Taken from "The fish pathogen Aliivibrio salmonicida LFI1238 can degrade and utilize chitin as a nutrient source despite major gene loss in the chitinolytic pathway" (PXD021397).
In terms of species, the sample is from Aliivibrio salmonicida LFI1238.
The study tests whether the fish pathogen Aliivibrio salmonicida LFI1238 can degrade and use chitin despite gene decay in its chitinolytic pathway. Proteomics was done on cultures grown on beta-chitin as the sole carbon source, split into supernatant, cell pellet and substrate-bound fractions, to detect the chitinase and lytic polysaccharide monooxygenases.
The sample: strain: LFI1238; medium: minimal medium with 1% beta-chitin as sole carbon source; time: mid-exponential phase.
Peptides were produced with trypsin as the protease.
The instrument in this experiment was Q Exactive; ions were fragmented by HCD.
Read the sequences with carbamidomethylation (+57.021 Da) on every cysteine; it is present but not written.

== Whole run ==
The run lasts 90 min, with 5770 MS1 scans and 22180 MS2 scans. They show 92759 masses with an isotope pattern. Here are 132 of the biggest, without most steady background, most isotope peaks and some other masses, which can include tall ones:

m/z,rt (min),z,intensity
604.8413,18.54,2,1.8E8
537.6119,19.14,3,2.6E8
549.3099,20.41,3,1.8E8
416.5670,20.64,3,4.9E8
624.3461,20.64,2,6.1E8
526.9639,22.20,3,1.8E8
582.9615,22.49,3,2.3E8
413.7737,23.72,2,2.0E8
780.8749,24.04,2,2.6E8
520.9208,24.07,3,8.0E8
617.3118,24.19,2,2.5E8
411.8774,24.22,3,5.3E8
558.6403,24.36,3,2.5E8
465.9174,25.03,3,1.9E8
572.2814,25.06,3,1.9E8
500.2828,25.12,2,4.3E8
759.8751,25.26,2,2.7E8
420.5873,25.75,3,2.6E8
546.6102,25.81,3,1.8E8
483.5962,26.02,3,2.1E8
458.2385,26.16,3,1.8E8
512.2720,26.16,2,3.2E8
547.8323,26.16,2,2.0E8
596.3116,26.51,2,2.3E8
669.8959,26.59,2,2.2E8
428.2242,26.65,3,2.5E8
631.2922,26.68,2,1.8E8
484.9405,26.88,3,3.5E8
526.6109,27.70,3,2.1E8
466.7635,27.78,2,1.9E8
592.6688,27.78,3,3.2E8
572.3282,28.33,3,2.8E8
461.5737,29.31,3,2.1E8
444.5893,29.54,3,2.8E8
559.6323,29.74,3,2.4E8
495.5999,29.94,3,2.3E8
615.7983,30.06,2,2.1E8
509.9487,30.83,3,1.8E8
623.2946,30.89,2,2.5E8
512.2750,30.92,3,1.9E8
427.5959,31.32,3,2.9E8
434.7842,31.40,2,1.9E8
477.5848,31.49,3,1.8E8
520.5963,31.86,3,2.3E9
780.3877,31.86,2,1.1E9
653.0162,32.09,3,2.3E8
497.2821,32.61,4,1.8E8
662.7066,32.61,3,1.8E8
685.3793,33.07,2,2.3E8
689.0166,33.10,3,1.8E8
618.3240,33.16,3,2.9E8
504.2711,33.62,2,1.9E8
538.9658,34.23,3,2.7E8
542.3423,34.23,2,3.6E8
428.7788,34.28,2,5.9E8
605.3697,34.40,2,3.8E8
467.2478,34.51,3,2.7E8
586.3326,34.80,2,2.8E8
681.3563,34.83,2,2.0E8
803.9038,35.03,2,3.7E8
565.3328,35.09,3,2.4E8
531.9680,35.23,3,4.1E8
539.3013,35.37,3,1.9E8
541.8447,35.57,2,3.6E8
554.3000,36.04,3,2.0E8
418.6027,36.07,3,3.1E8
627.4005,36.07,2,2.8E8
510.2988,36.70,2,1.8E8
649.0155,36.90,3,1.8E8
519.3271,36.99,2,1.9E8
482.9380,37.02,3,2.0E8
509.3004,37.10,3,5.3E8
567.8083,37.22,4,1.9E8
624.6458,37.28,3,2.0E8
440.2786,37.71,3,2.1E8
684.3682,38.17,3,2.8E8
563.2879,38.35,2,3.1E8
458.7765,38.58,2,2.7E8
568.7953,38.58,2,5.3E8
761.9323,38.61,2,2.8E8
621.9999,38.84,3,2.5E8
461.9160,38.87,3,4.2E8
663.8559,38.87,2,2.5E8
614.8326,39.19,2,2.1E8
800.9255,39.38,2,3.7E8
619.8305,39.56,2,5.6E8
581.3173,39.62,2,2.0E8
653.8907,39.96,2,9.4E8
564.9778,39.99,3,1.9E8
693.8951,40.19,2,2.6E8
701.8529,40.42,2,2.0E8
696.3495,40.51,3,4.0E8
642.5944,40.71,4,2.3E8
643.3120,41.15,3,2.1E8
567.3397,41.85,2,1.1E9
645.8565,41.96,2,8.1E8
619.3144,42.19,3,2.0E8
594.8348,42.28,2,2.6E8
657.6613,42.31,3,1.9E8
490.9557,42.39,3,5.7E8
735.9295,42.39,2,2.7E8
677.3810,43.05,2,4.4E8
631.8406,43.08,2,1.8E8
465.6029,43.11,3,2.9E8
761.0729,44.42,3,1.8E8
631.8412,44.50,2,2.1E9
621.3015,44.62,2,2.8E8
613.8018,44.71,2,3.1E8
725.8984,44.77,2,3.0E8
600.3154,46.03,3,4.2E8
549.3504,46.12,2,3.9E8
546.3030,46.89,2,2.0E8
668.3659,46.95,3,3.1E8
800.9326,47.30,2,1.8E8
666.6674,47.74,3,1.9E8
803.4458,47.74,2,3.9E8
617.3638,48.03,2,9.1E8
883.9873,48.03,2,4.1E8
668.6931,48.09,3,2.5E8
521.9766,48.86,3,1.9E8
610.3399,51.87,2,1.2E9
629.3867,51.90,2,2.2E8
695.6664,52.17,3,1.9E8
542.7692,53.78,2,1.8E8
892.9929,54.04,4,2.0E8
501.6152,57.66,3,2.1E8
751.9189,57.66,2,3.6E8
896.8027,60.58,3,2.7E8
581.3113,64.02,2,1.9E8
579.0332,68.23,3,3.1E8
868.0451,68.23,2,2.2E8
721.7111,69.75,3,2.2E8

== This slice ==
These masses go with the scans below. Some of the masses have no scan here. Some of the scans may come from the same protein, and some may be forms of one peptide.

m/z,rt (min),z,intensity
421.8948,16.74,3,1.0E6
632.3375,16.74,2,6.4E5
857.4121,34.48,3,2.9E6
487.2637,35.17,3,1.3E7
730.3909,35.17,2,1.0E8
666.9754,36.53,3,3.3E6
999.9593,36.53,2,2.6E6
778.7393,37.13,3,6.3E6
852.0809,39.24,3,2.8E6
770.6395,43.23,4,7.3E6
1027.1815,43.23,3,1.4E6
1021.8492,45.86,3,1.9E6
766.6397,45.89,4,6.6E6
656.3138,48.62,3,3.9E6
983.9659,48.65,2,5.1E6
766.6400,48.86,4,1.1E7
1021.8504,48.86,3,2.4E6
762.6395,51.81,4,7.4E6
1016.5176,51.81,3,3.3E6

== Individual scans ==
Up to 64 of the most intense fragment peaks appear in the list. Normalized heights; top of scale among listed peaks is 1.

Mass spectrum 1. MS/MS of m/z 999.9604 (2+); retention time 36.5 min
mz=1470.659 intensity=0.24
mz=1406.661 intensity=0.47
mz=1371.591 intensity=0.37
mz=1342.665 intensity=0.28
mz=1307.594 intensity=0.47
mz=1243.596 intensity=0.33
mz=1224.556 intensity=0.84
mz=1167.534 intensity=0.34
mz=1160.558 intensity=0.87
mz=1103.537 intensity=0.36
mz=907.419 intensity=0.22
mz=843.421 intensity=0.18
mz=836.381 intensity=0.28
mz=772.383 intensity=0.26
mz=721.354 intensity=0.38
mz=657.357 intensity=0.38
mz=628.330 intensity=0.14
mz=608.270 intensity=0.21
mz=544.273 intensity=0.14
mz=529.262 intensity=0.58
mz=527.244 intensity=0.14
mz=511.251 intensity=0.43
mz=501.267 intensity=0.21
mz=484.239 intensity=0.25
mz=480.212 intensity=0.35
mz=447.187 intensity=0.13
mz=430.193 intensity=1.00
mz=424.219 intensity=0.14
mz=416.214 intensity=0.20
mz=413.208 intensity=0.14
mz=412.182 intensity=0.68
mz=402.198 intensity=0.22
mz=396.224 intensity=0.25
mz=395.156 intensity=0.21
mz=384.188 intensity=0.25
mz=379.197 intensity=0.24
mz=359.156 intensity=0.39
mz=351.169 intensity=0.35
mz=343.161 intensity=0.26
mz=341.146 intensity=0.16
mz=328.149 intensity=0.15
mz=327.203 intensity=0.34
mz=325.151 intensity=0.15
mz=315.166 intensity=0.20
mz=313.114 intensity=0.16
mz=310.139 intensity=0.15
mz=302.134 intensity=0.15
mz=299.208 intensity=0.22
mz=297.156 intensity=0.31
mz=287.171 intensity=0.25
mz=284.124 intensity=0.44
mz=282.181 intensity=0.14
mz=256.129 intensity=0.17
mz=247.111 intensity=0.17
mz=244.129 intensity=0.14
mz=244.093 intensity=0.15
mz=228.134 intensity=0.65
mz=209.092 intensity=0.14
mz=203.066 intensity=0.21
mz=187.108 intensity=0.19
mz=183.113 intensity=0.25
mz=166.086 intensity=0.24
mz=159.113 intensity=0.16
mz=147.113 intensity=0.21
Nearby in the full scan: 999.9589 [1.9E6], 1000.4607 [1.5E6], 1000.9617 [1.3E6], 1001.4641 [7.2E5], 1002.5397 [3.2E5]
Peptide call: DSVGAVVM[Oxidation]GPYADLQEGM[Oxidation]K [99%]
Source protein: ATP synthase subunit alpha (atpA, B6EHT9)
Peak assignments: 147.113 = y1+ | 159.113 = int(SV-CO) | 187.108 = int(SV) | 203.066 = b2+ | 228.134 = int(VGA) | 244.129 = int(SVG) | 247.111 = int(VM[Oxidation]) | 284.124 = b3-H2O+ | 287.171 = y3-CH4SO+ | 302.134 = b3+ | 315.166 = int(SVGA) | 327.203 = int(VGAV) | 341.146 = b4-H2O+ | 351.169 = y3+ | 359.156 = b4+ | 402.198 = a5+ | 412.182 = b5-H2O+ | 416.214 = y4-CH4SO+ | 430.193 = b5+ | 447.187 = int(PYAD) | 480.212 = y4+ | 501.267 = a6+ | 511.251 = b6-H2O+ | 529.262 = b6+ | 544.273 = y5-CH4SO+ | 608.270 = y5+ | 628.330 = b7+ | 657.357 = y6-CH4SO+ | 721.354 = y6+ | 772.383 = y7-CH4SO+ | 836.381 = y7+ | 843.421 = y8-CH4SO+ | 907.419 = y8+ | 1103.537 = y10-CH4SO+ | 1160.558 = y11-CH4SO+ | 1167.534 = y10+ | 1224.556 = y11+ | 1307.594 = y12-CH4SO+ | 1371.591 = y12+ | 1406.661 = y13-CH4SO+ | 1470.659 = y13+

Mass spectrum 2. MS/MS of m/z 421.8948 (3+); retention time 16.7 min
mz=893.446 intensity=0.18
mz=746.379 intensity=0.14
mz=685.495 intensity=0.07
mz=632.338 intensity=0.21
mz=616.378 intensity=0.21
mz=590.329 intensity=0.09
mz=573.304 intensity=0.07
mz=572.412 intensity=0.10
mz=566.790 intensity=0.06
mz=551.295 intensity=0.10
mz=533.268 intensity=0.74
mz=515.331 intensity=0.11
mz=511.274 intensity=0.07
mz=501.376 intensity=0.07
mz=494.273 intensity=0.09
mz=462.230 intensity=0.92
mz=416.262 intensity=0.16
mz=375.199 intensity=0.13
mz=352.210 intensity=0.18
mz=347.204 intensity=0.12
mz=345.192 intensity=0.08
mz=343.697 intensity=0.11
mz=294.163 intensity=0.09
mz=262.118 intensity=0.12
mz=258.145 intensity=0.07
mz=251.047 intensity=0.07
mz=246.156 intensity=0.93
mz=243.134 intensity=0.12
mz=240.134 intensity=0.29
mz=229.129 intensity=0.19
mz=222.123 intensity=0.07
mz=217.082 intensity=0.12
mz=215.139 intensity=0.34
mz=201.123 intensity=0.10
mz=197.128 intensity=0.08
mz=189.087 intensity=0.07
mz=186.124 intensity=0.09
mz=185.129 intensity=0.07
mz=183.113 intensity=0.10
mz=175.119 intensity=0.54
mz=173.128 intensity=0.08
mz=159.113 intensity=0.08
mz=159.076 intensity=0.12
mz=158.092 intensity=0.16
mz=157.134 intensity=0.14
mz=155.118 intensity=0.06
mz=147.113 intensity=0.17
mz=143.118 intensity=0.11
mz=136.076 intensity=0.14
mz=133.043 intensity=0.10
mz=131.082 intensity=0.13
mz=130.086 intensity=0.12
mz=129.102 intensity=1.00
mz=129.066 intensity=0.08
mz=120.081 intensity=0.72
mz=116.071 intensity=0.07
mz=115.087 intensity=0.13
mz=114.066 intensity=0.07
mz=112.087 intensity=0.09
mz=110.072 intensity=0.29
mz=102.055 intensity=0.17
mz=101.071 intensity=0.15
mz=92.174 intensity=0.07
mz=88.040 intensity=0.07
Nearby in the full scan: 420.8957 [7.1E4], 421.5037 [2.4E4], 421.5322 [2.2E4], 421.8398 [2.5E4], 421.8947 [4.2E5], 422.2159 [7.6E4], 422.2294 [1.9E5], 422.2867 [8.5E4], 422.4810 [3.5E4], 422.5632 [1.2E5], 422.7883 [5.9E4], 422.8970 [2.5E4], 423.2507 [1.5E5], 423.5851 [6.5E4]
Peptide call: IEKFNVASEAR [99%]
Source protein: ATP synthase subunit alpha (atpA, B6EHT9)
Peak assignments: 102.055 = imm. E | 112.087 = imm. R-NH3 | 120.081 = imm. F | 131.082 = int(AS-CO) | 158.092 = y1-NH3+ | 159.076 = int(AS) | 175.119 = y1+ | 189.087 = int(SE-CO) | 215.139 = a2+ | 217.082 = int(SE) | 229.129 = y2-NH3+ | 240.134 = int(EK-H2O) | 243.134 = b2+ | 246.156 = y2+ | 258.145 = int(EK) | 262.118 = int(FN) | 375.199 = y3+ | 462.230 = y4+ | 511.274 = y9++ | 533.268 = y5+ | 566.790 = y10-H2O++ | 632.338 = b5+ | 746.379 = y7+ | 893.446 = y8+

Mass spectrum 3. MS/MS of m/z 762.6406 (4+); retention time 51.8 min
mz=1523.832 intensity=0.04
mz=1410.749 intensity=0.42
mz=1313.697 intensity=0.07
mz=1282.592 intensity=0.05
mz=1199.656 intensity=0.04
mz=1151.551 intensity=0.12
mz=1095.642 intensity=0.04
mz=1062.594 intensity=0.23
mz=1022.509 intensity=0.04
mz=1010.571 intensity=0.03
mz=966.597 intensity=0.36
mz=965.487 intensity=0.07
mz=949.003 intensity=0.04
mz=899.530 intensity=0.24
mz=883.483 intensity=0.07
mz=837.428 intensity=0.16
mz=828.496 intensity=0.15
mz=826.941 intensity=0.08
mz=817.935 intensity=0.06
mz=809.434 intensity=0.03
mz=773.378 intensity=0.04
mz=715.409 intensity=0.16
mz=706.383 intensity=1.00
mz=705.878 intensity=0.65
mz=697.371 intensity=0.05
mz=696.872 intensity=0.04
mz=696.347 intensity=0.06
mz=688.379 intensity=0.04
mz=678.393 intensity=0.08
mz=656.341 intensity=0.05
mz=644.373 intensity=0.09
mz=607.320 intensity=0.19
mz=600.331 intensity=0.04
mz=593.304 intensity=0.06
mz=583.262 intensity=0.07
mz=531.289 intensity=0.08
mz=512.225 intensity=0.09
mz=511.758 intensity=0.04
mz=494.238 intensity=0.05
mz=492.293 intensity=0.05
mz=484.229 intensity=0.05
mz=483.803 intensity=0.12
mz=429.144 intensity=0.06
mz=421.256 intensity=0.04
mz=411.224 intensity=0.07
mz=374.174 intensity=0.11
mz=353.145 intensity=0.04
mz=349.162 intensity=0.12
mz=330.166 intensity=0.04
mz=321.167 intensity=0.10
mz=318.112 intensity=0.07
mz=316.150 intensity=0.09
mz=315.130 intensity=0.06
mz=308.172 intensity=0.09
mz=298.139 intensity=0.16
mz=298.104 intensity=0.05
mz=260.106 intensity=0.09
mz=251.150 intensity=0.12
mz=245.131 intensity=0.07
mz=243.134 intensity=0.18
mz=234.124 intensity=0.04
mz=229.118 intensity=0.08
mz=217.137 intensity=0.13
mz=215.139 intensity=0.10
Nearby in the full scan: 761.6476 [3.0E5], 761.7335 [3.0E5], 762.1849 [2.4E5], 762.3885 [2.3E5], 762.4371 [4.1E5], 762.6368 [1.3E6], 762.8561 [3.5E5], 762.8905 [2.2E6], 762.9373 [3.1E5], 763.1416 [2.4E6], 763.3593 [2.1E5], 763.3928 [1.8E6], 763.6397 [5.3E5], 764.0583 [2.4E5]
Peptide call: IHGLADVMQGEMIELPGGHYALALNLER [99%]
Source protein: ATP synthase subunit alpha (atpA, B6EHT9)
Peak assignments: 215.139 = int(IE-CO) | 217.137 = int(MI-CO) | 243.134 = int(IE) | 245.131 = int(MI) | 251.150 = b2+ | 260.106 = int(MQ) | 308.172 = b3+ | 315.130 = int(QGE) | 318.112 = int(GEM) | 349.162 = int(PGGH) | 374.174 = int(EMI) | 421.256 = b4+ | 492.293 = b5+ | 511.758 = b10++ | 512.225 = int(PGGHY) | 531.289 = y4+ | 583.262 = int(PGGHYA) | 600.331 = y10++ | 607.320 = b6+ | 644.373 = y5+ | 678.393 = a7+ | 688.379 = b7-H2O+ | 696.872 = y13-H2O++ | 697.371 = y13-NH3++ | 705.878 = y13++ | 706.383 = b7+ | 715.409 = y6+ | 809.434 = a8+ | 817.935 = y15-H2O++ | 826.941 = y15++ | 828.496 = y7+ | 837.428 = b8+ | 883.483 = y16++ | 899.530 = y8+ | 949.003 = y17++ | 965.487 = b9+ | 1022.509 = b10+ | 1062.594 = y9+ | 1151.551 = b11+ | 1199.656 = y10+ | 1282.592 = b12+ | 1313.697 = y12+ | 1410.749 = y13+ | 1523.832 = y14+

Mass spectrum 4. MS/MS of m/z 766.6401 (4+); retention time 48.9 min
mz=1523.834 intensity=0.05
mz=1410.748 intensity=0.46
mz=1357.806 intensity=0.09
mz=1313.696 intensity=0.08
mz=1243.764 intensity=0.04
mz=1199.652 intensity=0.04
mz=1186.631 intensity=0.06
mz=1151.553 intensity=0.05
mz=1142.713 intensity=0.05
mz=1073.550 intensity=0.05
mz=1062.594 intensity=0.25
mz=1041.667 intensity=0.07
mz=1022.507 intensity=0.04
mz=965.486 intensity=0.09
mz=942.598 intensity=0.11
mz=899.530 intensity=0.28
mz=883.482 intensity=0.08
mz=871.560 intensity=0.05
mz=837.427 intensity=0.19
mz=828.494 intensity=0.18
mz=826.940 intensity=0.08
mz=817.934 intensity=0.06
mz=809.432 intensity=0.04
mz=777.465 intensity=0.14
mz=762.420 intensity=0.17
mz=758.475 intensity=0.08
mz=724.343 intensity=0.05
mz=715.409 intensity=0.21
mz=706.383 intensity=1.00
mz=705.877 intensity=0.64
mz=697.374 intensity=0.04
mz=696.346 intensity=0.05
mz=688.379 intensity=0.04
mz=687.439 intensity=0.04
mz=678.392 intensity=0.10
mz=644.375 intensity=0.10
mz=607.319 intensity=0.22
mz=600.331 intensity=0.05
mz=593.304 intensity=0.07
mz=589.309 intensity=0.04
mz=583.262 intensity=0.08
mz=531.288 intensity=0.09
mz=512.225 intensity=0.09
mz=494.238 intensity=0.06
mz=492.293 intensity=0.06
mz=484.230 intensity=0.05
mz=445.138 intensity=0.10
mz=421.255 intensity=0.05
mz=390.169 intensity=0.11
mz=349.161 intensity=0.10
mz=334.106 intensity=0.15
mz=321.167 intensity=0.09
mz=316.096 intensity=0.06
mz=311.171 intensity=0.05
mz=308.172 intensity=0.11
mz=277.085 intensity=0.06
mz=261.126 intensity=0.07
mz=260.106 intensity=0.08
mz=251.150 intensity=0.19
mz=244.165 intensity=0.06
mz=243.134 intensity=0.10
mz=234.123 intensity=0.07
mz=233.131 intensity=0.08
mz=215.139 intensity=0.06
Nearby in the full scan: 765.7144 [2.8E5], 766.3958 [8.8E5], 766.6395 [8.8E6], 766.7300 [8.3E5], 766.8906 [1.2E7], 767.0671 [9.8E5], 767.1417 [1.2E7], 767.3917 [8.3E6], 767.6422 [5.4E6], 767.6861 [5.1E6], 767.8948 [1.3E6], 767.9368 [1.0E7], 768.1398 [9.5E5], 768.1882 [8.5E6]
Compared with scan 3, this peptide measures about 16.00 Da heavier. Recurring here: that scan's y10+, y10++, y12+, y13+, y13++, y14+, y15++ and y16++.
Peptide call: IHGLADVMQGEM[Oxidation]IELPGGHYALALNLER [99%]
Source protein: ATP synthase subunit alpha (atpA, B6EHT9)
Peak assignments: 215.139 = int(IE-CO) | 233.131 = int(M[Oxidation]I-CO) | 243.134 = int(IE) | 251.150 = b2+ | 260.106 = int(MQ) | 261.126 = int(M[Oxidation]I) | 277.085 = int(EM[Oxidation]) | 308.172 = b3+ | 316.096 = int(GEM[Oxidation]-H2O) | 334.106 = int(GEM[Oxidation]) | 349.161 = int(PGGH) | 390.169 = int(EM[Oxidation]I) | 421.255 = b4+ | 492.293 = b5+ | 512.225 = int(PGGHY) | 531.288 = y4+ | 583.262 = int(PGGHYA) | 589.309 = b6-H2O+ | 600.331 = y10++ | 607.319 = b6+ | 644.375 = y5+ | 678.392 = a7+ | 688.379 = b7-H2O+ | 705.877 = y13++ | 706.383 = b7+ | 715.409 = y6+ | 762.420 = y14++ | 809.432 = a8+ | 817.934 = y15-H2O++ | 826.940 = y15++ | 828.494 = y7+ | 837.427 = b8+ | 883.482 = y16++ | 899.530 = y8+ | 965.486 = b9+ | 1022.507 = b10+ | 1062.594 = y9+ | 1151.553 = b11+ | 1199.652 = y10+ | 1313.696 = y12+ | 1410.748 = y13+ | 1523.834 = y14+

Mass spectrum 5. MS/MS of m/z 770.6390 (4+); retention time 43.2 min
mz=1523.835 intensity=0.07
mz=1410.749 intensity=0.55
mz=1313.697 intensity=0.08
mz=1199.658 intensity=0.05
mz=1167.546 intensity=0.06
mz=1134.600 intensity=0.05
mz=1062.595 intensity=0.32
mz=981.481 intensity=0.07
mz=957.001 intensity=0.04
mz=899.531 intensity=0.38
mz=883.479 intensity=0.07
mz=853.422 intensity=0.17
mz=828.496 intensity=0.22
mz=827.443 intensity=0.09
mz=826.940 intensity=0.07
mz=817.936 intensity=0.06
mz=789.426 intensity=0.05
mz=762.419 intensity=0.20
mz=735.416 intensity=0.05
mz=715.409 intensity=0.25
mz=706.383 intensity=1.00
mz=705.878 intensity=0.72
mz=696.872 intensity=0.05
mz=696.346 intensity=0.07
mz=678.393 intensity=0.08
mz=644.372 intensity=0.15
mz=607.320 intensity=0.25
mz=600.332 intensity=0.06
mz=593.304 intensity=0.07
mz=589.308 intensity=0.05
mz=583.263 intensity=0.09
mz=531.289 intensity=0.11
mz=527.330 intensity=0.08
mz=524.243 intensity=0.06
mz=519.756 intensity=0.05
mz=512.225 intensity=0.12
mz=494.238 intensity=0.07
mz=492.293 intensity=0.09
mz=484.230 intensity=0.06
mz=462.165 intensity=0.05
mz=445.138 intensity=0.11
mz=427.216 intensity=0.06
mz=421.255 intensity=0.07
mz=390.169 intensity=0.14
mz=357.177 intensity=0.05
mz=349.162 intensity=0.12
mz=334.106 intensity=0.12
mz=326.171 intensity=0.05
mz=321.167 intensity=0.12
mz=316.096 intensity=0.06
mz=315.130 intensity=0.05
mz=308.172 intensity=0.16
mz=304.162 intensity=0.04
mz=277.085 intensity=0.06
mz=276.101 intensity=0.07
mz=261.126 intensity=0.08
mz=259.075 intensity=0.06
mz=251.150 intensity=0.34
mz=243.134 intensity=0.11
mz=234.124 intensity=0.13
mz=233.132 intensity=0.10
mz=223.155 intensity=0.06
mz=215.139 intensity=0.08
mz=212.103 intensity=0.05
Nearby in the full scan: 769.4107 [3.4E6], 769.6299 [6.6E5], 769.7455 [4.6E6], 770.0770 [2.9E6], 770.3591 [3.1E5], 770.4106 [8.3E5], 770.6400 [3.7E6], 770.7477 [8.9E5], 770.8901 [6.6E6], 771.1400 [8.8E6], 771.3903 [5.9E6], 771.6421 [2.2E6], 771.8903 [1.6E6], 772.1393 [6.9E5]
Against scan 4, the neutral mass is about 16.00 Da heavier. The peaks in common include that scan's y10++, y12+, y13+, y13++, y14+, y14++, y15++ and y16++. Shifted by that mass: scan 4's b8+ to 853.422, b9+ to 981.481, b11+ to 1167.546.
Peptide call: IHGLADVM[Oxidation]QGEM[Oxidation]IELPGGHYALALNLER [99%]
Source protein: ATP synthase subunit alpha (atpA, B6EHT9)
Peak assignments: 212.103 = int(PGG) | 215.139 = int(IE-CO) | 223.155 = a2+ | 233.132 = int(M[Oxidation]I-CO) | 243.134 = int(IE) | 251.150 = b2+ | 259.075 = int(EM[Oxidation]-H2O) | 261.126 = int(M[Oxidation]I) | 276.101 = int(M[Oxidation]Q) | 277.085 = int(EM[Oxidation]) | 304.162 = y2+ | 308.172 = b3+ | 315.130 = int(QGE) | 316.096 = int(GEM[Oxidation]-H2O) | 334.106 = int(GEM[Oxidation]) | 349.162 = int(PGGH) | 357.177 = int(NLE) | 390.169 = int(EM[Oxidation]I) | 421.255 = b4+ | 427.216 = b8++ | 462.165 = int(M[Oxidation]QGE) | 492.293 = b5+ | 512.225 = int(PGGHY) | 519.756 = b10++ | 531.289 = y4+ | 583.263 = int(PGGHYA) | 589.308 = b6-H2O+ | 600.332 = y10++ | 607.320 = b6+ | 644.372 = y5+ | 678.393 = a7+ | 696.872 = y13-H2O++ | 705.878 = y13++ | 706.383 = b7+ | 715.409 = y6+ | 762.419 = y14++ | 789.426 = b8-CH4SO+ | 817.936 = y15-H2O++ | 826.940 = y15++ | 827.443 = y15++ 13C | 828.496 = y7+ | 853.422 = b8+ | 883.479 = y16++ | 899.531 = y8+ | 957.001 = y17++ | 981.481 = b9+ | 1062.595 = y9+ | 1167.546 = b11+ | 1199.658 = y10+ | 1313.697 = y12+ | 1410.749 = y13+ | 1523.835 = y14+

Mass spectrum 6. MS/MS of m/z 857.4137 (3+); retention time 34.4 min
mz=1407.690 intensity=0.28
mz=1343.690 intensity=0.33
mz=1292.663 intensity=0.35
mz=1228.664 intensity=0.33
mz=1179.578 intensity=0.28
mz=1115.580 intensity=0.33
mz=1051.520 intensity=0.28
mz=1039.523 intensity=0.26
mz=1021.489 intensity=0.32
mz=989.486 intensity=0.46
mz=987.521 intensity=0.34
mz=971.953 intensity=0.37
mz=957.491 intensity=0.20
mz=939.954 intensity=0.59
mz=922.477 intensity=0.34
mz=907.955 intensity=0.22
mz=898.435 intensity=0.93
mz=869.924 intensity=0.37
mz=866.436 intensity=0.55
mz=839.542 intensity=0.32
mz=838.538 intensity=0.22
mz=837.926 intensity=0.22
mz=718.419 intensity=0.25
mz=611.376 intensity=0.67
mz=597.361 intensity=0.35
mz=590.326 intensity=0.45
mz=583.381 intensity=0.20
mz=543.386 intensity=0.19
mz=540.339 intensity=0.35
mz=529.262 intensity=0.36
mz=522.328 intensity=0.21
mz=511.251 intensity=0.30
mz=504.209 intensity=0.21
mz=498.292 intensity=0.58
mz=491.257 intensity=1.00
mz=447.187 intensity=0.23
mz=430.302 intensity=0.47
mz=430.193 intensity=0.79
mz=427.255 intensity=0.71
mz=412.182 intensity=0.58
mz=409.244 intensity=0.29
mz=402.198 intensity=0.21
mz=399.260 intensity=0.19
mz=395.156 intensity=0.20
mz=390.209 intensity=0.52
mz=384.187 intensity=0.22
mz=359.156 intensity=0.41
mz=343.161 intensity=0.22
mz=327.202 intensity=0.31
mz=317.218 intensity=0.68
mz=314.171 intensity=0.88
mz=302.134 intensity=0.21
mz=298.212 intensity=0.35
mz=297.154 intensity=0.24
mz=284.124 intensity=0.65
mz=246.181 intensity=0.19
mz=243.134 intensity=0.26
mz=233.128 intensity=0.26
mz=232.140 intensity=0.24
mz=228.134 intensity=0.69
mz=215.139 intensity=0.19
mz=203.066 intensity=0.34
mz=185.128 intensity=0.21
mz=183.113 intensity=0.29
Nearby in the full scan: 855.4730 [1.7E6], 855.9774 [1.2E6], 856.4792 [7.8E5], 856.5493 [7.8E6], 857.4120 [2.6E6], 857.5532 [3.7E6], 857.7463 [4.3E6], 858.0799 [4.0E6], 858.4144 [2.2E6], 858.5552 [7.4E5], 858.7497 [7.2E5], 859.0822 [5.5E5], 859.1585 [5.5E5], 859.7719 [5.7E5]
Compared with scan 1, this peptide measures about 571.31 Da heavier. The peaks in common include that scan's b2+, b3+, b4+, b5+ and b6+. Moved by the same mass: that scan's y1+ to 718.419 (y7+ here), y3+ to 922.477 (y9+ here), y4+ to 1051.520 (y10+ here), y5+ to 1179.578 (y11+ here), y6+ to 1292.663 (y12+ here).
Peptide call: DSVGAVVM[Oxidation]GPYADLQEGM[Oxidation]KVTGTGR [99%]
Source protein: ATP synthase subunit alpha (atpA, B6EHT9)
Peak assignments: 203.066 = b2+ | 228.134 = int(VGA) | 232.140 = y2+ | 284.124 = b3-H2O+ | 302.134 = b3+ | 327.202 = int(VGAV) | 359.156 = b4+ | 390.209 = y4+ | 402.198 = a5+ | 412.182 = b5-H2O+ | 430.193 = b5+ | 447.187 = int(PYAD) | 491.257 = y5+ | 511.251 = b6-H2O+ | 529.262 = b6+ | 590.326 = y6+ | 718.419 = y7+ | 837.926 = y16-CH4SO++ | 866.436 = y17-CH4SO++ | 869.924 = y16++ | 898.435 = y17++ | 922.477 = y9+ | 939.954 = y18-CH4SO++ | 971.953 = y18++ | 987.521 = y10-CH4SO+ | 989.486 = y19-CH4SO++ | 1021.489 = y19++ | 1051.520 = y10+ | 1115.580 = y11-CH4SO+ | 1179.578 = y11+ | 1228.664 = y12-CH4SO+ | 1292.663 = y12+ | 1343.690 = y13-CH4SO+ | 1407.690 = y13+

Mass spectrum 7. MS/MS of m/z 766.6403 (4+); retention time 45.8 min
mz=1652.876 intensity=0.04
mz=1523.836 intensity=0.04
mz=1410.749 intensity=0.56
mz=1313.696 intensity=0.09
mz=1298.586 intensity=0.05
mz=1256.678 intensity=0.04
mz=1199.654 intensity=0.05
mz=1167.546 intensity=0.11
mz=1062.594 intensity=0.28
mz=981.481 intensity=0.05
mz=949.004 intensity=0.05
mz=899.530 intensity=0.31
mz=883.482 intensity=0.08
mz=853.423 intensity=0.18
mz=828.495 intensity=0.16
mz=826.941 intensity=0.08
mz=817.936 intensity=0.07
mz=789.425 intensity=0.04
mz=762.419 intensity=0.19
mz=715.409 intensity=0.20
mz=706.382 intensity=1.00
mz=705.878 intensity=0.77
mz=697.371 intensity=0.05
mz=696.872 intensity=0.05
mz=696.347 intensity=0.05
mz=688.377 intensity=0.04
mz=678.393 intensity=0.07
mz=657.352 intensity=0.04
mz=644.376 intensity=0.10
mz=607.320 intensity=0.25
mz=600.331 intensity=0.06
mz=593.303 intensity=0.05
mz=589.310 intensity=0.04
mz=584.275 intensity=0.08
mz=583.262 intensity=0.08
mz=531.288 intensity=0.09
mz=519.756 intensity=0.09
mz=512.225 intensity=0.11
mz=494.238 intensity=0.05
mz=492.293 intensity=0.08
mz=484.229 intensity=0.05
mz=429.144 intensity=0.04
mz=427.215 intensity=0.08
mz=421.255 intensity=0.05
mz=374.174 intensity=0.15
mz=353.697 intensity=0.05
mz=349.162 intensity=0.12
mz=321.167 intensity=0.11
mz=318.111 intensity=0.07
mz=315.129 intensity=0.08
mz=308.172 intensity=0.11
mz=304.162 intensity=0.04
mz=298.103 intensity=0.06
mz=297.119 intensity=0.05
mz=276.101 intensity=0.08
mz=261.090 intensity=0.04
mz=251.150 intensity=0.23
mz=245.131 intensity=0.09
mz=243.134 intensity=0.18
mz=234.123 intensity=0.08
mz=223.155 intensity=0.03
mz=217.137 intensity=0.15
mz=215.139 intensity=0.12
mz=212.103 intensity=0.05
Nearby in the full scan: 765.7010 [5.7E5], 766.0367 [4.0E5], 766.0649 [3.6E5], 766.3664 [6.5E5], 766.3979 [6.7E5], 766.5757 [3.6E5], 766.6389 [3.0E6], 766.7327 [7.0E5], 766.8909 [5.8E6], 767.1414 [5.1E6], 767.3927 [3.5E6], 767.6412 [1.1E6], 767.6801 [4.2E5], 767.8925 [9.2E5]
The same precursor as scan 4, but 3 min earlier. A modification may sit on another residue here, which would move the fragments between the two sites. Recurring here: scan 4's y10++, y12+, y13+, y13++, y14+, y14++, y15++ and y16++.
Peptide call: IHGLADVM[Oxidation]QGEMIELPGGHYALALNLER [99%]
Source protein: ATP synthase subunit alpha (atpA, B6EHT9)
Peak assignments: 212.103 = int(PGG) | 215.139 = int(IE-CO) | 217.137 = int(MI-CO) | 223.155 = a2+ | 243.134 = int(IE) | 245.131 = int(MI) | 251.150 = b2+ | 261.090 = int(EM) | 276.101 = int(M[Oxidation]Q) | 297.119 = int(QGE-H2O) | 304.162 = y2+ | 308.172 = b3+ | 315.129 = int(QGE) | 318.111 = int(GEM) | 349.162 = int(PGGH) | 353.697 = b7++ | 374.174 = int(EMI) | 421.255 = b4+ | 427.215 = b8++ | 492.293 = b5+ | 512.225 = int(PGGHY) | 519.756 = b10++ | 531.288 = y4+ | 583.262 = int(PGGHYA) | 584.275 = b11++ | 589.310 = b6-H2O+ | 600.331 = y10++ | 607.320 = b6+ | 644.376 = y5+ | 657.352 = y12++ | 678.393 = a7+ | 688.377 = b7-H2O+ | 696.872 = y13-H2O++ | 697.371 = y13-NH3++ | 705.878 = y13++ | 706.382 = b7+ | 715.409 = y6+ | 762.419 = y14++ | 789.425 = b8-CH4SO+ | 817.936 = y15-H2O++ | 826.941 = y15++ | 828.495 = y7+ | 853.423 = b8+ | 883.482 = y16++ | 899.530 = y8+ | 949.004 = y17++ | 981.481 = b9+ | 1062.594 = y9+ | 1167.546 = b11+ | 1199.654 = y10+ | 1256.678 = y11+ | 1298.586 = b12+ | 1313.696 = y12+ | 1410.749 = y13+ | 1523.836 = y14+ | 1652.876 = y15+

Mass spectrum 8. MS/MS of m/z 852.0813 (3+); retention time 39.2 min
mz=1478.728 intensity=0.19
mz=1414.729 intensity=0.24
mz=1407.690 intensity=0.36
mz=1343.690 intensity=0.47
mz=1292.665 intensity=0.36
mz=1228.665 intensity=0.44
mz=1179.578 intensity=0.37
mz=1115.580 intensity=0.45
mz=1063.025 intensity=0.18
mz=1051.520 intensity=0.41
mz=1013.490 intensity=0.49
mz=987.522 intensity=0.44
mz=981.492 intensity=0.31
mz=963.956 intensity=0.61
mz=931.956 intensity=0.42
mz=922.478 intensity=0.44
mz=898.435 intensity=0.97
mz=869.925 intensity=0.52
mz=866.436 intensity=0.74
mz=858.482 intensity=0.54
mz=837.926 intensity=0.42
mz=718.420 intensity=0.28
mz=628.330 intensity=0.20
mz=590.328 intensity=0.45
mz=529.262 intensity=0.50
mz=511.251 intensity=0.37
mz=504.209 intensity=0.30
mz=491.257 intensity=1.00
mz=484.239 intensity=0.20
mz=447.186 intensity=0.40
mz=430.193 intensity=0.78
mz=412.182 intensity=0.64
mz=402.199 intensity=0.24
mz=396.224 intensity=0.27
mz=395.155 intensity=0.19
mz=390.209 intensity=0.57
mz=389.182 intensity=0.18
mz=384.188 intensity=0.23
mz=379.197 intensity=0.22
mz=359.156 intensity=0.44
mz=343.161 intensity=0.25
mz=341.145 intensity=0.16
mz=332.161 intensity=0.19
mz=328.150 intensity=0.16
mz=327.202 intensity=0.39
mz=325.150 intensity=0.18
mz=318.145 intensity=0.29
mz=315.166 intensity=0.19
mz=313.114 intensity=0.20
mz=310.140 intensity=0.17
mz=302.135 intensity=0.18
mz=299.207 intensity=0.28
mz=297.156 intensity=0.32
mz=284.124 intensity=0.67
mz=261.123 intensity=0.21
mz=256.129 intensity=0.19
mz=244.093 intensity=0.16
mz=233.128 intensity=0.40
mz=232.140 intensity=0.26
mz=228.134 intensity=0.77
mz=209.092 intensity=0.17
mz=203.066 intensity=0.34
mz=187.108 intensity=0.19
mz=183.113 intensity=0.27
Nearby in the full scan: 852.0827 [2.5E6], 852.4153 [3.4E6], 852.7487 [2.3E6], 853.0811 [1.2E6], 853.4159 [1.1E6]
Compared with scan 6, the neutral mass is about 16.00 Da lighter. Shared peaks include scan 6's y7+, y9+, y10+, y11+, y12+, y13+, y16++ and y17++. Shifted by that mass, divided by the ion's charge: scan 6's y18++ to 963.956, y19++ to 1013.490.
Peptide call: DSVGAVVMGPYADLQEGM[Oxidation]KVTGTGR [99%]
Source protein: ATP synthase subunit alpha (atpA, B6EHT9)
Peak assignments: 187.108 = int(SV) | 203.066 = b2+ | 228.134 = int(VGA) | 232.140 = y2+ | 233.128 = int(PY-CO) | 261.123 = int(PY) | 284.124 = b3-H2O+ | 302.135 = b3+ | 315.166 = int(SVGA) | 318.145 = int(GPY) | 327.202 = int(VGAV) | 332.161 = int(PYA) | 341.145 = b4-H2O+ | 359.156 = b4+ | 389.182 = int(GPYA) | 390.209 = y4+ | 402.199 = a5+ | 412.182 = b5-H2O+ | 430.193 = b5+ | 447.186 = int(PYAD) | 491.257 = y5+ | 511.251 = b6-H2O+ | 529.262 = b6+ | 590.328 = y6+ | 628.330 = b7+ | 718.420 = y7+ | 837.926 = y16-CH4SO++ | 858.482 = y9-CH4SO+ | 866.436 = y17-CH4SO++ | 869.925 = y16++ | 898.435 = y17++ | 922.478 = y9+ | 931.956 = y18-CH4SO++ | 963.956 = y18++ | 981.492 = y19-CH4SO++ | 987.522 = y10-CH4SO+ | 1013.490 = y19++ | 1051.520 = y10+ | 1063.025 = y20++ | 1115.580 = y11-CH4SO+ | 1179.578 = y11+ | 1228.665 = y12-CH4SO+ | 1292.665 = y12+ | 1343.690 = y13-CH4SO+ | 1407.690 = y13+ | 1414.729 = y14-CH4SO+ | 1478.728 = y14+

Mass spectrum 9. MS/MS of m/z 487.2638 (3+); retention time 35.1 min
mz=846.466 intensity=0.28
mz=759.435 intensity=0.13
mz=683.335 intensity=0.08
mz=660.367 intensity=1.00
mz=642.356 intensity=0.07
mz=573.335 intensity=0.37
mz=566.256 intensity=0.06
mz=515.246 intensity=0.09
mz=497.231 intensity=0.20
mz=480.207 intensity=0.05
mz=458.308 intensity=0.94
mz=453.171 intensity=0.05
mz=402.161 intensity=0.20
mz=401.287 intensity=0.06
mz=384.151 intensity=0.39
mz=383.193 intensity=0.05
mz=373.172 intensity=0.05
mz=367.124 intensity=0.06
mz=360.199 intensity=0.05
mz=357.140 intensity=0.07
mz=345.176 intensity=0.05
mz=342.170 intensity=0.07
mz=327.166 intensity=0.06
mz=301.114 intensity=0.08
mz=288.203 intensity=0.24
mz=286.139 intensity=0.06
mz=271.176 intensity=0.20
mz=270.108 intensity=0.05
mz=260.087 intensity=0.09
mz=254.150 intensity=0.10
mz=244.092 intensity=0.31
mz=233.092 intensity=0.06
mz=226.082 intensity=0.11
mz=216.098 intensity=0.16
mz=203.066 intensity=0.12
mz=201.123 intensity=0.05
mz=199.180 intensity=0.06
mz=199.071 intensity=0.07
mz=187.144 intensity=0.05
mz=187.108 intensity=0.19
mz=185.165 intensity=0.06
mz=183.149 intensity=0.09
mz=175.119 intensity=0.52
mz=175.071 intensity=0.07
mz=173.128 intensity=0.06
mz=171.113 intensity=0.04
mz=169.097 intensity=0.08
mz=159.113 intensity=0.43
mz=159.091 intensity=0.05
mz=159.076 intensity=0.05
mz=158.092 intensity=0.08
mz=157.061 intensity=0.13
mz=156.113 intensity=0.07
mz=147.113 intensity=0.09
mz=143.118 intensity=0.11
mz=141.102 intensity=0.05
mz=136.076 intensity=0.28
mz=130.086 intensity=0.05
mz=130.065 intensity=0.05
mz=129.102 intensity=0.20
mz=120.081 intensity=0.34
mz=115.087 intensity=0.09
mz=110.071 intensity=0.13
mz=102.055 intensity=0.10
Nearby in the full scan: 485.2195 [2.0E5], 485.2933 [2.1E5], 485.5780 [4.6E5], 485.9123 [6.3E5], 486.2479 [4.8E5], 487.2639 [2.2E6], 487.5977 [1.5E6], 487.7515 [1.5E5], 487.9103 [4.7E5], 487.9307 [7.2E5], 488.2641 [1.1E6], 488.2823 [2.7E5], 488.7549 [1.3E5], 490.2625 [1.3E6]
Peptide call: NEGTIVSVSDGIIR [99%]
Source protein: ATP synthase subunit alpha (atpA, B6EHT9)
Peak assignments: 102.055 = imm. E | 143.118 = int(GI-CO) | 158.092 = y1-NH3+ | 159.076 = int(GT) | 159.113 = int(VS-CO) | 169.097 = int(VS-H2O) | 171.113 = int(GI) | 175.071 = int(SD-CO) | 175.119 = y1+ | 187.108 = int(VS) | 203.066 = int(SD) | 216.098 = a2+ | 226.082 = b2-H2O+ | 244.092 = b2+ | 260.087 = int(SDG) | 271.176 = y2-NH3+ | 286.139 = int(DGI) | 288.203 = y2+ | 301.114 = b3+ | 373.172 = int(SDGI) | 384.151 = b4-H2O+ | 401.287 = y3+ | 402.161 = b4+ | 458.308 = y4+ | 497.231 = b5-H2O+ | 515.246 = b5+ | 573.335 = y5+ | 642.356 = y6-H2O+ | 660.367 = y6+ | 683.335 = b7-H2O+ | 759.435 = y7+ | 846.466 = y8+

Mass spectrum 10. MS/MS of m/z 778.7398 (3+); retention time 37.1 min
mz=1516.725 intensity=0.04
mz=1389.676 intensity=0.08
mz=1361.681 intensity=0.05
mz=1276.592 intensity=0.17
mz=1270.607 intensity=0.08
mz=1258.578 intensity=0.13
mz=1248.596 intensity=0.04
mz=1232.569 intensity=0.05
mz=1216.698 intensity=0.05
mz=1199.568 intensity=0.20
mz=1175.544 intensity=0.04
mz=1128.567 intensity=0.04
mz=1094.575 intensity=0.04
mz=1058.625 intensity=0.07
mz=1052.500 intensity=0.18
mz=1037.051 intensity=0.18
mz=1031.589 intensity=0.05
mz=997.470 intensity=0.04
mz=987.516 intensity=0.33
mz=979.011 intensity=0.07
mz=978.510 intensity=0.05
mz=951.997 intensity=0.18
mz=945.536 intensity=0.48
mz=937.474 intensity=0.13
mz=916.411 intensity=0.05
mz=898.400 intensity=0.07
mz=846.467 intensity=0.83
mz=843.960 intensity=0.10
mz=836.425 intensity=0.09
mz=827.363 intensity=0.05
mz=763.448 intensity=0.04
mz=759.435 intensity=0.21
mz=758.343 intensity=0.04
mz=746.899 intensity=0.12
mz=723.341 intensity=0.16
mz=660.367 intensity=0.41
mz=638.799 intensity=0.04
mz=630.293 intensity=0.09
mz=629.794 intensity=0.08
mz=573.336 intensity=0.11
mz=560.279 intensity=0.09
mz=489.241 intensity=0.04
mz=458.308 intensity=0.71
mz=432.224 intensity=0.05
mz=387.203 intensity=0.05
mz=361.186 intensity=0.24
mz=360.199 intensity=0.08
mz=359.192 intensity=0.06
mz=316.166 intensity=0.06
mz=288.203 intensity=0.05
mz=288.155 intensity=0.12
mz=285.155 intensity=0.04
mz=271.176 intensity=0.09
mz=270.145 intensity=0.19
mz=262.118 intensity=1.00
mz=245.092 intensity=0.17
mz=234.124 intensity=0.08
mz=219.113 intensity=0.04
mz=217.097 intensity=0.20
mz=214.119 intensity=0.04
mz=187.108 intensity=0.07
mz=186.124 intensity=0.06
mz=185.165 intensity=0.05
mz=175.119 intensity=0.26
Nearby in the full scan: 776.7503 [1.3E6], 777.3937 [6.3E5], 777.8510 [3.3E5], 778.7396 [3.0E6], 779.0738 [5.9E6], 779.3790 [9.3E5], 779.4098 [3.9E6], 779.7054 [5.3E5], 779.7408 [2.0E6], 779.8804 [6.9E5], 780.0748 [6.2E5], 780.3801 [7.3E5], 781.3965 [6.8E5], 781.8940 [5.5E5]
Relative to scan 9, the neutral mass is about 874.43 Da heavier. Shared peaks include scan 9's y1+, y2+, y4+, y5+, y6+, y7+ and y8+. Moved by the same mass: that scan's b3+ to 1175.544 (b11+ here), b4+ to 1276.592 (b12+ here), b5+ to 1389.676 (b13+ here).
Peptide call: FNVASEARNEGTIVSVSDGIIR [99%]
Source protein: ATP synthase subunit alpha (atpA, B6EHT9)
Peak assignments: 175.119 = y1+ | 186.124 = int(NV-CO) | 187.108 = int(VS) | 214.119 = int(NV) | 234.124 = a2+ | 245.092 = b2-NH3+ | 262.118 = b2+ | 271.176 = y2-NH3+ | 285.155 = int(NVA) | 288.203 = y2+ | 361.186 = b3+ | 432.224 = b4+ | 458.308 = y4+ | 573.336 = y5+ | 629.794 = b12-H2O++ | 630.293 = b6-H2O+ | 638.799 = b12++ | 660.367 = y6+ | 759.435 = y7+ | 843.960 = y16++ | 846.467 = y8+ | 945.536 = y9+ | 951.997 = y18++ | 978.510 = y19-H2O++ | 979.011 = y19-NH3++ | 987.516 = y19++ | 1037.051 = y20++ | 1058.625 = y10+ | 1175.544 = b11+ | 1216.698 = y12+ | 1248.596 = a12+ | 1258.578 = b12-H2O+ | 1276.592 = b12+ | 1361.681 = a13+ | 1389.676 = b13+

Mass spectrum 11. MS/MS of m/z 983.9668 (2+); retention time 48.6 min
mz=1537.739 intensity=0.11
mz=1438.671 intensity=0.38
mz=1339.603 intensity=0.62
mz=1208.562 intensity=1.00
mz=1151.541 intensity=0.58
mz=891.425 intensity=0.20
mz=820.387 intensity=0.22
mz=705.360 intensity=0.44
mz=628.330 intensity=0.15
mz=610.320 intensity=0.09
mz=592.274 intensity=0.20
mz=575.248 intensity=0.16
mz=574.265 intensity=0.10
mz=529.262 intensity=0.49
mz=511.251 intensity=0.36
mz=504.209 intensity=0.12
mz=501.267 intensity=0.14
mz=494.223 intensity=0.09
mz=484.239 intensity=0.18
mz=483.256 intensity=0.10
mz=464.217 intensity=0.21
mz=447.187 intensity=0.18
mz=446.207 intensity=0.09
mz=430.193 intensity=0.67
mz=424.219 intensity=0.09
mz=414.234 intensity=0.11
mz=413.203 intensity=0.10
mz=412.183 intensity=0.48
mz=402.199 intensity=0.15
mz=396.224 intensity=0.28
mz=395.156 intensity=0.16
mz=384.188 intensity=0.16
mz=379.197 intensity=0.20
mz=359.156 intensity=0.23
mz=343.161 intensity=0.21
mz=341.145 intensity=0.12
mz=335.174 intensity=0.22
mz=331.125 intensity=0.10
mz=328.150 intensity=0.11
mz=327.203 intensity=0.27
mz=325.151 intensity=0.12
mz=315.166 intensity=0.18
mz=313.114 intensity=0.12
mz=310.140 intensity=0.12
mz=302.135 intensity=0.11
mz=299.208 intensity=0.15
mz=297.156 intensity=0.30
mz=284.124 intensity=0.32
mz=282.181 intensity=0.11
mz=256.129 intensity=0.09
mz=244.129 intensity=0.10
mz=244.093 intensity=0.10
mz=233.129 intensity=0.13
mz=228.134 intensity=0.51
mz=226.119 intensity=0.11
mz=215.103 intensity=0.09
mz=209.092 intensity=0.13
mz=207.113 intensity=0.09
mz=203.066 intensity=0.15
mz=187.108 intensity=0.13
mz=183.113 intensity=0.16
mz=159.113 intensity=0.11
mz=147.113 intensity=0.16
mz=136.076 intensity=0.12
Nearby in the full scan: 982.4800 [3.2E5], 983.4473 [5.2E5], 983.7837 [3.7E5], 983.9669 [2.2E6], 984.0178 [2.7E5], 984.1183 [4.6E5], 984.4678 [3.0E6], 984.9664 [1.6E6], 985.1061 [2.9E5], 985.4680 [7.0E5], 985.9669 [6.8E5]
Against scan 1, this peptide measures about 31.99 Da lighter. The peaks in common include that scan's b2+, b3+, b4+, b5+, b6+, b7+ and y1+. Moved by the same mass: scan 1's y12+ to 1339.603, y13+ to 1438.671.
Peptide call: DSVGAVVMGPYADLQEGMK [99%]
Source protein: ATP synthase subunit alpha (atpA, B6EHT9)
Peak assignments: 136.076 = imm. Y | 147.113 = y1+ | 159.113 = int(SV-CO) | 187.108 = int(SV) | 203.066 = b2+ | 226.119 = int(SVG-H2O) | 228.134 = int(VGA) | 244.129 = int(SVG) | 284.124 = b3-H2O+ | 302.135 = b3+ | 315.166 = int(SVGA) | 327.203 = int(VGAV) | 335.174 = y3+ | 341.145 = b4-H2O+ | 359.156 = b4+ | 402.199 = a5+ | 412.183 = b5-H2O+ | 430.193 = b5+ | 446.207 = y4-H2O+ | 447.187 = y4-NH3+ | 464.217 = y4+ | 501.267 = a6+ | 511.251 = b6-H2O+ | 529.262 = b6+ | 574.265 = y5-H2O+ | 575.248 = y5-NH3+ | 592.274 = y5+ | 610.320 = b7-H2O+ | 628.330 = b7+ | 705.360 = y6+ | 820.387 = y7+ | 891.425 = y8+ | 1151.541 = y10+ | 1208.562 = y11+ | 1339.603 = y12+ | 1438.671 = y13+ | 1537.739 = y14+

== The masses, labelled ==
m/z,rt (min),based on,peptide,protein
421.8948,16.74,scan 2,IEKFNVASEAR,atpA
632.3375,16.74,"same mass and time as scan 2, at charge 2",IEKFNVASEAR,atpA
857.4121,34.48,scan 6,DSVGAVVM[Oxidation]GPYADLQEGM[Oxidation]KVTGTGR,atpA
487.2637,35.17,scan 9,NEGTIVSVSDGIIR,atpA
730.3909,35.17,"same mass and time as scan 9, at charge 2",NEGTIVSVSDGIIR,atpA
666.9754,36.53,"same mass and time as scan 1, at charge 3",DSVGAVVM[Oxidation]GPYADLQEGM[Oxidation]K,atpA
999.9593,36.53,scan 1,DSVGAVVM[Oxidation]GPYADLQEGM[Oxidation]K,atpA
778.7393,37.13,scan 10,FNVASEARNEGTIVSVSDGIIR,atpA
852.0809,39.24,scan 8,DSVGAVVMGPYADLQEGM[Oxidation]KVTGTGR,atpA
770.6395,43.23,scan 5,IHGLADVM[Oxidation]QGEM[Oxidation]IELPGGHYALALNLER,atpA
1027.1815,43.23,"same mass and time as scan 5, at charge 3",IHGLADVM[Oxidation]QGEM[Oxidation]IELPGGHYALALNLER,atpA
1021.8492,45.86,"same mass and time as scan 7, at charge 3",IHGLADVM[Oxidation]QGEMIELPGGHYALALNLER,atpA
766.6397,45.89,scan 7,IHGLADVM[Oxidation]QGEMIELPGGHYALALNLER,atpA
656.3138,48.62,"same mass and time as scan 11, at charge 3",DSVGAVVMGPYADLQEGMK,atpA
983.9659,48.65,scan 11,DSVGAVVMGPYADLQEGMK,atpA
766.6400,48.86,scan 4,IHGLADVMQGEM[Oxidation]IELPGGHYALALNLER,atpA
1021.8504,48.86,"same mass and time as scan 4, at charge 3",IHGLADVMQGEM[Oxidation]IELPGGHYALALNLER,atpA
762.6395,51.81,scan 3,IHGLADVMQGEMIELPGGHYALALNLER,atpA
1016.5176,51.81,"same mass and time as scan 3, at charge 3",IHGLADVMQGEMIELPGGHYALALNLER,atpA

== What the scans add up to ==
- Scans 1, 2, 3, 4, 5, 6, 7, 8, 9, 10 and 11: 6 peptides of ATP synthase subunit alpha (atpA, B6EHT9). These scans cover residues 16-93 of its 513 residues.